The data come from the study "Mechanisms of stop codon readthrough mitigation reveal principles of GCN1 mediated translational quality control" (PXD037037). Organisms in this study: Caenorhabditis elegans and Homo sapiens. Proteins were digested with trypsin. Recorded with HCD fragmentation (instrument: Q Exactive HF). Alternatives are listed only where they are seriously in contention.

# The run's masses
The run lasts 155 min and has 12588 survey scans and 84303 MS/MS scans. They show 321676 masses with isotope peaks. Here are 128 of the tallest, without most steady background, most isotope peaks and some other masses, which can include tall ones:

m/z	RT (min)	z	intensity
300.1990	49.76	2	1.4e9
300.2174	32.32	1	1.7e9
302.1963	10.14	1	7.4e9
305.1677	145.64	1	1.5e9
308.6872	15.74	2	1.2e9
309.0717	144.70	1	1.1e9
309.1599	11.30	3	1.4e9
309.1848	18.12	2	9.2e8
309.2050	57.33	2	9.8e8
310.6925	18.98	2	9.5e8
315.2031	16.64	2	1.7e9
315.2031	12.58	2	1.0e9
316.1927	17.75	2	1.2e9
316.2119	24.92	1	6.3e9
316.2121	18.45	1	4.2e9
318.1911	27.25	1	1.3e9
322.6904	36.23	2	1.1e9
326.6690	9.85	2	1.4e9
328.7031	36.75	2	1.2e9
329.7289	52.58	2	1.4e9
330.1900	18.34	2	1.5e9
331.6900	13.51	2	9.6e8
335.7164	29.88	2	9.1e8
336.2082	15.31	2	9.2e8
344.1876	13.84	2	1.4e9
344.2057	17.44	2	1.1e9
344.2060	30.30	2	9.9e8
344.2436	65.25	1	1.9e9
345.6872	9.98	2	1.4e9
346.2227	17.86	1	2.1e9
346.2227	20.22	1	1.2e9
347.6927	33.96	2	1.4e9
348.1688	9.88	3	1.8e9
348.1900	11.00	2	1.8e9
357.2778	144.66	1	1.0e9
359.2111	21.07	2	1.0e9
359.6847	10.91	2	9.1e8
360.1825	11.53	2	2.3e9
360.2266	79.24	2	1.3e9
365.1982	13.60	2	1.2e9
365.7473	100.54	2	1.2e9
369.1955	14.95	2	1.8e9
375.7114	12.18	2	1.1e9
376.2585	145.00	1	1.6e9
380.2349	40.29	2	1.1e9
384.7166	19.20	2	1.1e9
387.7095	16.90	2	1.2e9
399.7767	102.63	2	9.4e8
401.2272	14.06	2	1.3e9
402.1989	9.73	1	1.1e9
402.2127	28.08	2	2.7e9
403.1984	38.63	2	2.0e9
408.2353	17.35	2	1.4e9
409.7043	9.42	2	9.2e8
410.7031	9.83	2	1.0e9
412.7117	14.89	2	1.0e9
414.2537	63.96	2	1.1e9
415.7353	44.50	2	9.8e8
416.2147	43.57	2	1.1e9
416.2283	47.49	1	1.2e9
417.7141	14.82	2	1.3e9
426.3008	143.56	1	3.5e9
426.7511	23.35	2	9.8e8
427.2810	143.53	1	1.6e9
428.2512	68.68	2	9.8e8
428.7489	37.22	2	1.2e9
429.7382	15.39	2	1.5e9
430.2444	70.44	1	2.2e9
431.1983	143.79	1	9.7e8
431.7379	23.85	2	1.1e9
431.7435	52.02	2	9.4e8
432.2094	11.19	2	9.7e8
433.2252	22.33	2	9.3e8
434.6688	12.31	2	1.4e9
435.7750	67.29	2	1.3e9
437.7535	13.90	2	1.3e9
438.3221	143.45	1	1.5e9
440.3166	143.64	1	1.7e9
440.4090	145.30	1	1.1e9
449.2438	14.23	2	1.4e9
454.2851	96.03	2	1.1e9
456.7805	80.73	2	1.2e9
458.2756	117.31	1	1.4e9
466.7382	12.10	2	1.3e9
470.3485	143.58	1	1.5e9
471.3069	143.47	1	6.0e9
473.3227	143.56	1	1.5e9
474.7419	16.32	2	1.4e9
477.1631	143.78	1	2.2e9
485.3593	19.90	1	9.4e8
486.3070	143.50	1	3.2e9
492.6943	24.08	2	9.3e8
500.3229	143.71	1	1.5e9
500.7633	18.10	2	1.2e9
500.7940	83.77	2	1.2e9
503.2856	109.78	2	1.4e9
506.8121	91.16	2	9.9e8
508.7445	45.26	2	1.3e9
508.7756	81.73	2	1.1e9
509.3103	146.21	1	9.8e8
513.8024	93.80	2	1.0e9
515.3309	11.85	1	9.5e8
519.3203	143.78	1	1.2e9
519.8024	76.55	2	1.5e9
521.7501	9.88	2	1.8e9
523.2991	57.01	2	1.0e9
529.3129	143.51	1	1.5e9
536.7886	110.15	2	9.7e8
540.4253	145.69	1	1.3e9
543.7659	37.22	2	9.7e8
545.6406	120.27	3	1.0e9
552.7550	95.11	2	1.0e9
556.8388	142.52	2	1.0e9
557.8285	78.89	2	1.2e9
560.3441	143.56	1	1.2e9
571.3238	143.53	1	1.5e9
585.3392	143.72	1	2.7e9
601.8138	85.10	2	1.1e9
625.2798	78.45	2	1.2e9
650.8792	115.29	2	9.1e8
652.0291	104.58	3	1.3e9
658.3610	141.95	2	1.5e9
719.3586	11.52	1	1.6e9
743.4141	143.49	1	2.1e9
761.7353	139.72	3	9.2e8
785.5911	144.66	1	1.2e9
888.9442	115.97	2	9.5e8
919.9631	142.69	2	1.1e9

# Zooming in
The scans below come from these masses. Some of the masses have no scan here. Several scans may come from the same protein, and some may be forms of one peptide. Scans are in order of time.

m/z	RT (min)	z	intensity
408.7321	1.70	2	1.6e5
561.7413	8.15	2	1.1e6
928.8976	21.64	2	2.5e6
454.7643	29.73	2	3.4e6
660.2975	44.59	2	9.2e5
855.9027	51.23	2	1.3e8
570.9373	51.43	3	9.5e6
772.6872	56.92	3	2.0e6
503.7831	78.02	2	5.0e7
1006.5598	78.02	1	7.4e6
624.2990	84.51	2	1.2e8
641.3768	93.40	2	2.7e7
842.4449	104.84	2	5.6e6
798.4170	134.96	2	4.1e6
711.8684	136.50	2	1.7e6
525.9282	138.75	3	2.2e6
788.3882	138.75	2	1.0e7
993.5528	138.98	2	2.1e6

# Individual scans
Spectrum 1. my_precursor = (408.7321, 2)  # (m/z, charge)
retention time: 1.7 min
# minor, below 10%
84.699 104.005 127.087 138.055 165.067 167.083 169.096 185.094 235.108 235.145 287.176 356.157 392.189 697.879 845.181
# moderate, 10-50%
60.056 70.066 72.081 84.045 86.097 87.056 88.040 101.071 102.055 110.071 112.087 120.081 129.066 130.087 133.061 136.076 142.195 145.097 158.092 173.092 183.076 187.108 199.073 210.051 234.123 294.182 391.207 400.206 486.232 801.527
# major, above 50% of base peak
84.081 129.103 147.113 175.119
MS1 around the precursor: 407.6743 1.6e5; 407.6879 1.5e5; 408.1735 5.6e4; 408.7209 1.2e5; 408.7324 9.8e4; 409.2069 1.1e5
Potential peptides: unknown

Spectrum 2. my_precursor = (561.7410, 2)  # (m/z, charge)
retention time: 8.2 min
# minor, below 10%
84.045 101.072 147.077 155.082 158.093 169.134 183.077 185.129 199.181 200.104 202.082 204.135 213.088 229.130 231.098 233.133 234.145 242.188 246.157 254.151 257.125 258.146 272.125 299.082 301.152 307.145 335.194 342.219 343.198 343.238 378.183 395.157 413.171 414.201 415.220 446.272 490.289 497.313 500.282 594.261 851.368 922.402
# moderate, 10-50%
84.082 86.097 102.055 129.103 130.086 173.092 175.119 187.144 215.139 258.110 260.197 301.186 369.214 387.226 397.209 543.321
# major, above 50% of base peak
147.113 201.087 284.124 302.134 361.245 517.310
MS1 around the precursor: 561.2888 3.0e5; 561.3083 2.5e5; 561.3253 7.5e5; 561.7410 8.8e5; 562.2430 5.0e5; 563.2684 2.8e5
Potential peptides:
- AEAEQSEAC(cam)K (firm, 99%)
Fragment assignments:
m/z 147.113: y1
m/z 307.145: y2
m/z 378.183: y3
m/z 594.261: y5
m/z 851.368: y7
m/z 922.402: y8
m/z 201.087: b2
m/z 272.125: b3
m/z 129.103: y1-H2O
m/z 130.086: y1-NH3
m/z 183.077: b2-H2O
m/z 173.092: a2
m/z 84.045: imm. E-H2O
m/z 84.082: imm. K-NH3
m/z 101.072: imm. Q
m/z 102.055: imm. E

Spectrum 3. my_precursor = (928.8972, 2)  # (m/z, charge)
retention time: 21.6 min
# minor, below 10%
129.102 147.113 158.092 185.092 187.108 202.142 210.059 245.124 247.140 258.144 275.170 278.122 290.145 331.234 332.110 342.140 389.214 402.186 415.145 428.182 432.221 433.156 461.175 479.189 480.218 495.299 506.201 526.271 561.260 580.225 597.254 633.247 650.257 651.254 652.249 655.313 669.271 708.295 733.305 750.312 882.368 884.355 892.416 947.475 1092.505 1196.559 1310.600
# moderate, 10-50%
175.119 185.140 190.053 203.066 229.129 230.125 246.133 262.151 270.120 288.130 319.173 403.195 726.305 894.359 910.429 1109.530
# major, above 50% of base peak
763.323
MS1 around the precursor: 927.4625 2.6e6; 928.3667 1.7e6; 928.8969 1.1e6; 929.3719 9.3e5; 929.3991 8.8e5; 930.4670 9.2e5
Potential peptides:
- (ac)-M(ox)ENNNSPTNAAEHNQK (good, 90%)
Fragment assignments:
m/z 147.113: y1
m/z 275.170: y2
m/z 389.214: y3
m/z 526.271: y4
m/z 655.313: y5
m/z 1109.530: y10
m/z 1196.559: y11
m/z 1310.600: y12
m/z 190.053: b1
m/z 129.102: y1-H2O
m/z 258.144: y2-NH3
m/z 1092.505: y10-NH3

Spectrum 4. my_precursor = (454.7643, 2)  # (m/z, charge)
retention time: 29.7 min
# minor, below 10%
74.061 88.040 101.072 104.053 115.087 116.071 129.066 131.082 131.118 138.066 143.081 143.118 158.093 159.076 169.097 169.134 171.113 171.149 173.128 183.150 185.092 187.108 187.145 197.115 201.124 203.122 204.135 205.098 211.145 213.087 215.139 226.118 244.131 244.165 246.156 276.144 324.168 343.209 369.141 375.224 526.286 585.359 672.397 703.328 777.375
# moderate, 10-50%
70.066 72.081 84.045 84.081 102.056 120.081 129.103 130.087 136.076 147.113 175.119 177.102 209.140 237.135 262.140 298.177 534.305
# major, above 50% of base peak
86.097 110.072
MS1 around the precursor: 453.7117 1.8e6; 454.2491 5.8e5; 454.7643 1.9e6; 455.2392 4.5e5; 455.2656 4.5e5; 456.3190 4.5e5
Potential peptides:
- HVSPIIDK (firm, 99%)
Fragment assignments:
m/z 147.113: y1
m/z 262.140: y2
m/z 375.224: y3
m/z 585.359: y5
m/z 672.397: y6
m/z 237.135: b2
m/z 324.168: b3
m/z 534.305: b5
m/z 129.103: y1-H2O
m/z 130.087: y1-NH3
m/z 244.131: y2-H2O
m/z 209.140: a2
m/z 169.097: VS-H2O internal
m/z 183.150: PI-CO internal
m/z 185.092: SP internal
m/z 187.108: VS internal
m/z 211.145: PI internal
m/z 298.177: SPI internal
m/z 70.066: imm. P
m/z 72.081: imm. V
m/z 84.081: imm. K-NH3
m/z 86.097: imm. L/I
m/z 88.040: imm. D
m/z 110.072: imm. H

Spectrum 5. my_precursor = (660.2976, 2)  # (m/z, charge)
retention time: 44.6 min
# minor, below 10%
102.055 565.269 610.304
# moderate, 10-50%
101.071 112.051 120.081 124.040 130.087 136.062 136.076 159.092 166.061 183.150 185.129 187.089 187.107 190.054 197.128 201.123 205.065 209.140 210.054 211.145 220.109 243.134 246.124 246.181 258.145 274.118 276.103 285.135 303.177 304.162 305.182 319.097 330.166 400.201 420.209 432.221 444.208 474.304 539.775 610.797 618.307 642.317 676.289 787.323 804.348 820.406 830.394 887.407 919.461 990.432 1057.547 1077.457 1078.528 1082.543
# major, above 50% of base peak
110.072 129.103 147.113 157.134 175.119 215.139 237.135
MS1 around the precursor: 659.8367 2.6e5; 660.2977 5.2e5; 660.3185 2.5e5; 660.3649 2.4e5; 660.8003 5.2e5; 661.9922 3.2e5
Potential peptides:
- LESWQEDEQR (firm, 99%)
Fragment assignments:
m/z 175.119: y1
m/z 303.177: y2
m/z 432.221: y3
m/z 676.289: y5
m/z 804.348: y6
m/z 990.432: y7
m/z 1077.457: y8
m/z 243.134: b2
m/z 330.166: b3
m/z 787.323: y6-NH3
m/z 215.139: a2
m/z 101.071: imm. Q
m/z 102.055: imm. E
m/z 159.092: imm. W

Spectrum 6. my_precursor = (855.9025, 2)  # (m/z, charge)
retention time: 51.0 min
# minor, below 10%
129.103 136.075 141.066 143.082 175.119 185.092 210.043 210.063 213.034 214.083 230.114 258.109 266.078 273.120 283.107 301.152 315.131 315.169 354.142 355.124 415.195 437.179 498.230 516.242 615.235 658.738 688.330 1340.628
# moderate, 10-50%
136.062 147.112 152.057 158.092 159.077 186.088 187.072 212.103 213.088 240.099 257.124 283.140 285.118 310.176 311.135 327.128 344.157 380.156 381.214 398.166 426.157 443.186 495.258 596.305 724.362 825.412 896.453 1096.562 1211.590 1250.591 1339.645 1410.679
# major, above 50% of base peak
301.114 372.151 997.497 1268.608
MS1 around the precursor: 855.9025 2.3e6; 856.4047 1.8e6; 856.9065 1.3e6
Potential peptides:
- DANAAGDVTATQTNAYK (firm, 99%)
Fragment assignments:
m/z 147.112: y1
m/z 310.176: y2
m/z 381.214: y3
m/z 495.258: y4
m/z 596.305: y5
m/z 724.362: y6
m/z 825.412: y7
m/z 896.453: y8
m/z 997.497: y9
m/z 1096.562: y10
m/z 1211.590: y11
m/z 1268.608: y12
m/z 1339.645: y13
m/z 1410.679: y14
m/z 187.072: b2
m/z 301.114: b3
m/z 372.151: b4
m/z 443.186: b5
m/z 615.235: b7
m/z 129.103: y1-H2O
m/z 1250.591: y12-H2O
m/z 283.107: b3-H2O
m/z 354.142: b4-H2O
m/z 355.124: b4-NH3
m/z 426.157: b5-NH3
m/z 159.077: a2
m/z 273.120: a3
m/z 344.157: a4
m/z 415.195: a5
m/z 143.082: AA internal
m/z 158.092: AN-CO internal
m/z 186.088: AN internal
m/z 212.103: TQ-H2O internal
m/z 230.114: TQ internal
m/z 257.124: ANA internal
m/z 283.140: ATQ-H2O internal
m/z 301.152: ATQ internal
m/z 315.131: AAGD internal
m/z 136.075: imm. Y

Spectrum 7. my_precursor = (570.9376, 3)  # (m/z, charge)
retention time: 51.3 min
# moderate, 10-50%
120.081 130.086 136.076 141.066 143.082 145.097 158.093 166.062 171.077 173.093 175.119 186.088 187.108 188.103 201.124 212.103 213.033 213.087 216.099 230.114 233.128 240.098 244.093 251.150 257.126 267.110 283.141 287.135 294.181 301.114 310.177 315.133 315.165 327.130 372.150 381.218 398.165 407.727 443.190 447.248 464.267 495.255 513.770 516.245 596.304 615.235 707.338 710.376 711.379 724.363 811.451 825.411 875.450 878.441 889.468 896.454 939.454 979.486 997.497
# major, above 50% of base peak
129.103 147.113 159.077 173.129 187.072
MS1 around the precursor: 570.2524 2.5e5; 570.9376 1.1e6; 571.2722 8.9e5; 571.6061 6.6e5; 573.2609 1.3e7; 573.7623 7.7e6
Same neutral mass as scan 6, at another charge and at about the same time. Recurring here: scan 6's y1, y2, y4, y5, y6, y7, y8 and y9.
Potential peptides:
- DANAAGDVTATQTNAYK (firm, 99%)
Fragment assignments:
m/z 147.113: y1
m/z 310.177: y2
m/z 495.255: y4
m/z 596.304: y5
m/z 724.363: y6
m/z 825.411: y7
m/z 896.454: y8
m/z 997.497: y9
m/z 187.072: b2
m/z 301.114: b3
m/z 372.150: b4
m/z 443.190: b5
m/z 615.235: b7
m/z 129.103: y1-H2O
m/z 130.086: y1-NH3
m/z 707.338: y6-NH3
m/z 878.441: y8-H2O
m/z 979.486: y9-H2O
m/z 159.077: a2
m/z 143.082: AA internal
m/z 145.097: TA-CO internal
m/z 158.093: AN-CO internal
m/z 173.093: TA internal
m/z 173.129: VT-CO internal
m/z 186.088: AN internal
m/z 188.103: TN-CO internal
m/z 201.124: VT internal
m/z 212.103: TQ-H2O internal
m/z 216.099: TN internal
m/z 230.114: TQ internal
m/z 244.093: AGD internal
m/z 257.126: ANA internal
m/z 287.135: TNA internal
m/z 315.133: AAGD internal
m/z 136.076: imm. Y

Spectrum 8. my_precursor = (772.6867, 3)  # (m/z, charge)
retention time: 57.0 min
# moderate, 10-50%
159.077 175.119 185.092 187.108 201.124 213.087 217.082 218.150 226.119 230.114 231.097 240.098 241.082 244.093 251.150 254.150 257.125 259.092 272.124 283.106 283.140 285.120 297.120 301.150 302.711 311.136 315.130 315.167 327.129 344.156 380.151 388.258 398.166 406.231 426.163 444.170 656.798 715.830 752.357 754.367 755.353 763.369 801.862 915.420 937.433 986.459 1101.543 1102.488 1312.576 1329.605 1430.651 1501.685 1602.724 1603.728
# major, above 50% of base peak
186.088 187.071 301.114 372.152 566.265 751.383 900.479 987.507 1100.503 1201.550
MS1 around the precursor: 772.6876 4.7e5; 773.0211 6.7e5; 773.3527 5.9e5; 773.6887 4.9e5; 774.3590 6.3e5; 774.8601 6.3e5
Relative to scan 7, this peptide measures about 605.25 Da heavier. The peaks in common include that scan's b2, b3 and b4. Shifted by that mass: that scan's y1 to 752.357 (y6 here), y2 to 915.420 (y7 here), y4 to 1100.503 (y9 here), y5 to 1201.550 (y10 here), y6 to 1329.605 (y11 here).
Potential peptides:
- DANAAGDVTATQTNAYK(cm)C(cam)STAK (fair, 75%)
Fragment assignments:
m/z 218.150: y2
m/z 406.231: y4
m/z 566.265: y5
m/z 752.357: y6
m/z 915.420: y7
m/z 986.459: y8
m/z 1100.503: y9
m/z 1201.550: y10
m/z 1329.605: y11
m/z 1430.651: y12
m/z 715.830: y12^2+
m/z 1501.685: y13
m/z 1602.724: y14
m/z 801.862: y14^2+
m/z 937.433: y17^2+
m/z 187.071: b2
m/z 301.114: b3
m/z 372.152: b4
m/z 201.124: y2-NH3
m/z 656.798: y11-NH3^2+
m/z 283.106: b3-H2O
m/z 426.163: b5-NH3
m/z 1312.576: b14-H2O
m/z 159.077: a2
m/z 344.156: a4
m/z 186.088: AN internal
m/z 230.114: TQ internal
m/z 244.093: AGD internal
m/z 257.125: ANA internal
m/z 272.124: GDV internal
m/z 283.140: ATQ-H2O internal
m/z 301.150: ATQ internal
m/z 315.130: AAGD internal
m/z 1603.728: y14 M+1

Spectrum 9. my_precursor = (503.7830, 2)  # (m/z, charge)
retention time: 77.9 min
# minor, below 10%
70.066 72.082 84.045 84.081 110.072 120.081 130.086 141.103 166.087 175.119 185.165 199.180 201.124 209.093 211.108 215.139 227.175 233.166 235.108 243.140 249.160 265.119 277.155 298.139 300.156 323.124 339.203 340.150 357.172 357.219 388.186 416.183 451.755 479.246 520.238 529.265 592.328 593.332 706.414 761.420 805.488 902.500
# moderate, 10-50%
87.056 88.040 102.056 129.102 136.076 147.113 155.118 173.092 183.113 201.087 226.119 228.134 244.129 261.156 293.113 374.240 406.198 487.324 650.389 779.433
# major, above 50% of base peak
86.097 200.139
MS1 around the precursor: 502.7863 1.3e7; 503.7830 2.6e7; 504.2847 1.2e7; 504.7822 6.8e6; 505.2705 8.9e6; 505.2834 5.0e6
Potential peptides:
- NLEYIINK (firm, 99%)
Fragment assignments:
m/z 147.113: y1
m/z 261.156: y2
m/z 374.240: y3
m/z 487.324: y4
m/z 650.389: y5
m/z 779.433: y6
m/z 228.134: b2
m/z 520.238: b4
m/z 129.102: y1-H2O
m/z 130.086: y1-NH3
m/z 244.129: y2-NH3
m/z 761.420: y6-H2O
m/z 211.108: b2-NH3
m/z 340.150: b3-NH3
m/z 87.056: a1
m/z 200.139: a2
m/z 199.180: II-CO internal
m/z 227.175: II internal
m/z 249.160: YI-CO internal
m/z 265.119: EY-CO internal
m/z 277.155: YI internal
m/z 293.113: EY internal
m/z 388.186: LEY-H2O internal
m/z 406.198: LEY internal
m/z 84.045: imm. E-H2O
m/z 84.081: imm. K-NH3
m/z 86.097: imm. L/I
m/z 102.056: imm. E
m/z 136.076: imm. Y

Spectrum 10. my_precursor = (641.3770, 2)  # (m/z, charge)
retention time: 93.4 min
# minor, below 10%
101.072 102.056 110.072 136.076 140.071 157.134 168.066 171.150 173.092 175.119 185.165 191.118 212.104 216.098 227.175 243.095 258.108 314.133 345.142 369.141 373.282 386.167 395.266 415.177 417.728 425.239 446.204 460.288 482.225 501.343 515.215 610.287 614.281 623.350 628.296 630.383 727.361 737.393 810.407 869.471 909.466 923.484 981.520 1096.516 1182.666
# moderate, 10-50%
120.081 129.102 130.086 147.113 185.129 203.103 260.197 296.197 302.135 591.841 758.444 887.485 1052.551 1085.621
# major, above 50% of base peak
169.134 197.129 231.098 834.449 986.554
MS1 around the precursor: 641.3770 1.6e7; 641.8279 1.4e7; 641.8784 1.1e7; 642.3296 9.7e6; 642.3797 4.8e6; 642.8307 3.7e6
Potential peptides:
- VPVVEQEQLLK (firm, 99%)
Fragment assignments:
m/z 147.113: y1
m/z 260.197: y2
m/z 373.282: y3
m/z 501.343: y4
m/z 630.383: y5
m/z 758.444: y6
m/z 887.485: y7
m/z 986.554: y8
m/z 1085.621: y9
m/z 1182.666: y10
m/z 591.841: y10^2+
m/z 197.129: b2
m/z 296.197: b3
m/z 395.266: b4
m/z 909.466: b8
m/z 129.102: y1-H2O
m/z 130.086: y1-NH3
m/z 869.471: y7-H2O
m/z 169.134: a2
m/z 227.175: LL internal
m/z 258.108: EQ internal
m/z 386.167: QEQ internal
m/z 425.239: PVVE internal
m/z 515.215: EQEQ internal
m/z 101.072: imm. Q
m/z 102.056: imm. E
Probably mixed in: TEAFPNYALTR (2+), giving y1 175.119, b2 231.098, b3 302.135, y4 460.288, y5 623.350, y6 737.393, y7 834.449, y8 981.520, y9 1052.551

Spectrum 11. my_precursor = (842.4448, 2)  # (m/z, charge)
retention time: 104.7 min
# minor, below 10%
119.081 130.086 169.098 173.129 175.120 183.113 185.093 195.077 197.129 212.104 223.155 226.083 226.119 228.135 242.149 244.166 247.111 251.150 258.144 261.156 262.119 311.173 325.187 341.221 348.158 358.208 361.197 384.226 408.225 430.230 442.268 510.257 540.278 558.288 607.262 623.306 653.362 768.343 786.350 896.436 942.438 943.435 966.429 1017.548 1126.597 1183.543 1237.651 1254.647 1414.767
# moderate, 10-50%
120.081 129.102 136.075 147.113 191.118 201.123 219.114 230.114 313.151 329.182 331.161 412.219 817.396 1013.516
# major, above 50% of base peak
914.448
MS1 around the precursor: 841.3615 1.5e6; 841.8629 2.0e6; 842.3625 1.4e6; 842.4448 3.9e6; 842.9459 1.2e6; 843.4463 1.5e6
Potential peptides:
- TQTVQIVPPLSDEEK (firm, 99%)
Fragment assignments:
m/z 147.113: y1
m/z 607.262: y5
m/z 817.396: y7
m/z 914.448: y8
m/z 1013.516: y9
m/z 1126.597: y10
m/z 230.114: b2
m/z 331.161: b3
m/z 430.230: b4
m/z 558.288: b5
m/z 129.102: y1-H2O
m/z 130.086: y1-NH3
m/z 258.144: y2-H2O
m/z 896.436: y8-H2O
m/z 212.104: b2-H2O
m/z 313.151: b3-H2O
m/z 412.219: b4-H2O
m/z 540.278: b5-H2O
m/z 653.362: b6-H2O
m/z 173.129: TV-CO internal
m/z 183.113: TV-H2O internal
m/z 197.129: VP internal
m/z 201.123: TV internal
m/z 228.135: VQ internal
m/z 242.149: QI internal
m/z 311.173: QTV-H2O internal
m/z 329.182: QTV internal
m/z 341.221: VQI internal
m/z 442.268: TVQI internal
m/z 510.257: PPLSD internal

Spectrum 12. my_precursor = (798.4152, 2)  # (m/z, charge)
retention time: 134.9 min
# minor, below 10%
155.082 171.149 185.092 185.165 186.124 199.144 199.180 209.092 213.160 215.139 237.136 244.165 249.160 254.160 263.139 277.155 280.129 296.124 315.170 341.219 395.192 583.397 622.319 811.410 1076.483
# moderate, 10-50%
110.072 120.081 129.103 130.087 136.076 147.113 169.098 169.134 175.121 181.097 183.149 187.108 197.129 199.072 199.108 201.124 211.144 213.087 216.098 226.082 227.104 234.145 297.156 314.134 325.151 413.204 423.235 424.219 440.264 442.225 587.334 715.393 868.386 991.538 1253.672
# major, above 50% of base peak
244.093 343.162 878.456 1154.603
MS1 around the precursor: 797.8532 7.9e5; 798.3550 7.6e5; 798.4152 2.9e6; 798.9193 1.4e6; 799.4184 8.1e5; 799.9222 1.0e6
Potential peptides:
- ENVVYLYQFPRPA (firm, 99%)
Fragment assignments:
m/z 187.108: y2
m/z 440.264: y4
m/z 587.334: y5
m/z 715.393: y6
m/z 878.456: y7
m/z 991.538: y8
m/z 1154.603: y9
m/z 1253.672: y10
m/z 244.093: b2
m/z 343.162: b3
m/z 169.098: y2-H2O
m/z 423.235: y4-NH3
m/z 226.082: b2-H2O
m/z 325.151: b3-H2O
m/z 424.219: b4-H2O
m/z 216.098: a2
m/z 315.170: a3
m/z 171.149: VV-CO internal
m/z 199.144: VV internal
m/z 249.160: YL-CO internal
m/z 254.160: PR internal
m/z 263.139: VY internal
m/z 277.155: YL internal
m/z 120.081: imm. F
m/z 136.076: imm. Y

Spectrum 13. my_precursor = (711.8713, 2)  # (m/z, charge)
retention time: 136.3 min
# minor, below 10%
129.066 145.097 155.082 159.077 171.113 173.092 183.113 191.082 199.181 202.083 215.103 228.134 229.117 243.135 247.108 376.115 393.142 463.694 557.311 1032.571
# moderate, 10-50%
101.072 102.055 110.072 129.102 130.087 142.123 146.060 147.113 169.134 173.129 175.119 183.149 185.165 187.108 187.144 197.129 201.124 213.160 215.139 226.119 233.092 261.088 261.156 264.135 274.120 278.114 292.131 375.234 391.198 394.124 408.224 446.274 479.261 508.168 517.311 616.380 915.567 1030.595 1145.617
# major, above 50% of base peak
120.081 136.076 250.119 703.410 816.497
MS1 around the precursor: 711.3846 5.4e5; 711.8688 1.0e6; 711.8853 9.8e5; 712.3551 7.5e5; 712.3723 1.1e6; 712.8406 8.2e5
Potential peptides:
- NYDDVLSVAASIR (good, 90%)
Fragment assignments:
m/z 175.119: y1
m/z 375.234: y3
m/z 446.274: y4
m/z 517.311: y5
m/z 616.380: y6
m/z 703.410: y7
m/z 816.497: y8
m/z 915.567: y9
m/z 1030.595: y10
m/z 1145.617: y11
m/z 278.114: b2
m/z 393.142: b3
m/z 508.168: b4
m/z 261.088: b2-NH3
m/z 376.115: b3-NH3
m/z 250.119: a2
m/z 159.077: AS internal
m/z 171.113: VA internal
m/z 173.129: LS-CO internal
m/z 183.113: LS-H2O internal
m/z 185.165: VL-CO internal
m/z 187.108: SV internal
m/z 201.124: LS internal
m/z 213.160: VL internal
m/z 215.103: DV internal
m/z 394.124: YDD internal
m/z 136.076: imm. Y

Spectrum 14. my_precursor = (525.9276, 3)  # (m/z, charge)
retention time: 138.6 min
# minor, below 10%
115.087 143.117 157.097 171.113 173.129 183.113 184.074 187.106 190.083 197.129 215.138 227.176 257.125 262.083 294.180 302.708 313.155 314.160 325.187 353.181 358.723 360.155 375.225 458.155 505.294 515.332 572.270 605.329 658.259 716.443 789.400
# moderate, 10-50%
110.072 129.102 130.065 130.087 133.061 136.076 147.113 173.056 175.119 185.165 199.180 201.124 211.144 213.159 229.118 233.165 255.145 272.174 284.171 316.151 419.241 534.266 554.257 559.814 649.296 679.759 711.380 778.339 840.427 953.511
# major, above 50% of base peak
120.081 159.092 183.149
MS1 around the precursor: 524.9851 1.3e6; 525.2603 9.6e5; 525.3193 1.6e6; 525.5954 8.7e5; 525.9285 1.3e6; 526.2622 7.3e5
Potential peptides:
- QQISDLLEDDFPR (firm, 99%)
Fragment assignments:
m/z 175.119: y1
m/z 272.174: y2
m/z 419.241: y3
m/z 534.266: y4
m/z 649.296: y5
m/z 778.339: y6
m/z 257.125: b2
m/z 572.270: b5
m/z 255.145: y2-NH3
m/z 353.181: b3-NH3
m/z 554.257: b5-H2O
m/z 316.151: ISD internal
m/z 360.155: DFP internal
m/z 120.081: imm. F

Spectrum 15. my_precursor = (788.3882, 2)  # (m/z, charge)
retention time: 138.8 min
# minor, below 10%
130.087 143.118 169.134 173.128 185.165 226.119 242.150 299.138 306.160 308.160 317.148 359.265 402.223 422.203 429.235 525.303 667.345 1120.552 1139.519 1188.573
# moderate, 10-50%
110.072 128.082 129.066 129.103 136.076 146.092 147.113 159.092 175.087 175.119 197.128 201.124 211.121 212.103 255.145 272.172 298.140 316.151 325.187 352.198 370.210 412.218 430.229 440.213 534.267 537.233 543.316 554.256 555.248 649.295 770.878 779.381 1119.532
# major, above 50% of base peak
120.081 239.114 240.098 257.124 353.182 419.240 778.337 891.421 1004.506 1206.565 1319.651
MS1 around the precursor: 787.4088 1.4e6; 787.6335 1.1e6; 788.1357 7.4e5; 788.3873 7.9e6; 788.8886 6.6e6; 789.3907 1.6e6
Same neutral mass as scan 14, in a different charge state and at about the same time. The peaks in common include scan 14's b2, y1, y2, y3, y4, y5 and y6.
Potential peptides:
- QQISDLLEDDFPR (firm, 99%)
Fragment assignments:
m/z 175.119: y1
m/z 272.172: y2
m/z 419.240: y3
m/z 534.267: y4
m/z 649.295: y5
m/z 778.337: y6
m/z 891.421: y7
m/z 1004.506: y8
m/z 1119.532: y9
m/z 1206.565: y10
m/z 1319.651: y11
m/z 257.124: b2
m/z 370.210: b3
m/z 255.145: y2-NH3
m/z 239.114: b2-H2O
m/z 240.098: b2-NH3
m/z 352.198: b3-H2O
m/z 353.182: b3-NH3
m/z 440.213: b4-NH3
m/z 554.256: b5-H2O
m/z 667.345: b6-H2O
m/z 1139.519: b10-H2O
m/z 779.381: precursor-H2O^2+
m/z 173.128: IS-CO internal
m/z 201.124: IS internal
m/z 242.150: QI internal
m/z 298.140: ISD-H2O internal
m/z 316.151: ISD internal
m/z 429.235: ISDL internal
m/z 120.081: imm. F

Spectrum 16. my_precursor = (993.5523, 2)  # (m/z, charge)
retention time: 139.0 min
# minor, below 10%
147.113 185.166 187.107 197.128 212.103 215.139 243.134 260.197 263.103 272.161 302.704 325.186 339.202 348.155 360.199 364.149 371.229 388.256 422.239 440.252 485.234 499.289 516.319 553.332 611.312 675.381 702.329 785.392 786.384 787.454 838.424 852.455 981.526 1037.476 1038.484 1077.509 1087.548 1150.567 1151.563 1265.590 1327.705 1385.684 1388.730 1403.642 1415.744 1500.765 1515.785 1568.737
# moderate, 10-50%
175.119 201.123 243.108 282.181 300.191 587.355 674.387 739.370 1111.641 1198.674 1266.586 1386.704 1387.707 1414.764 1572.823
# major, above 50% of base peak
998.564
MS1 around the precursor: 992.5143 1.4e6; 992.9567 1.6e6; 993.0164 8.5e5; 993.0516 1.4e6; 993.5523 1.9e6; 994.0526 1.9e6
Potential peptides: no peptide assigned

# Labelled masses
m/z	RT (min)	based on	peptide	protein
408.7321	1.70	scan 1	unknown	-
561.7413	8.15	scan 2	AEAEQSEAC(cam)K	snx-6
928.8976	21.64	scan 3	(ac)-M(ox)ENNNSPTNAAEHNQK	pnp-1
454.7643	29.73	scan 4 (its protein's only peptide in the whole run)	HVSPIIDK	trr-1 (rests on one peptide)
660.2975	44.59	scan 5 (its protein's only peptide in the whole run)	LESWQEDEQR	kin-18 (rests on one peptide)
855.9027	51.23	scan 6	DANAAGDVTATQTNAYK	lmp-1
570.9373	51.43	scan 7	DANAAGDVTATQTNAYK	lmp-1
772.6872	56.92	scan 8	DANAAGDVTATQTNAYK(cm)C(cam)STAK (uncertain)	lmp-1, if the peptide is right
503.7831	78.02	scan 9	NLEYIINK	spp-15
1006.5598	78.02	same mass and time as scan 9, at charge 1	NLEYIINK	spp-15
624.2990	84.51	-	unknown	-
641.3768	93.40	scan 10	VPVVEQEQLLK	Transmembrane protein 98 (O45665)
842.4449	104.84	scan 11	TQTVQIVPPLSDEEK	dyci-1
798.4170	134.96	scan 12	ENVVYLYQFPRPA	C25H3.7
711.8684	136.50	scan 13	NYDDVLSVAASIR	pnp-1
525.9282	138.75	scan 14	QQISDLLEDDFPR	C25H3.7
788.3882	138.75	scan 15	QQISDLLEDDFPR	C25H3.7
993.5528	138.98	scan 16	unknown	-

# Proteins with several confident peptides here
- Scans 3 and 13: 2 peptides of Purine nucleoside phosphorylase (pnp-1, U4PSA1). These scans cover residues 18-33 and 38-50 of its 318 residues.
- Scans 12, 14 and 15: 2 peptides of GST_C_6 domain-containing protein (C25H3.7, Q8MQC1). These scans cover residues 37-49 and 244-256 of its 275 residues.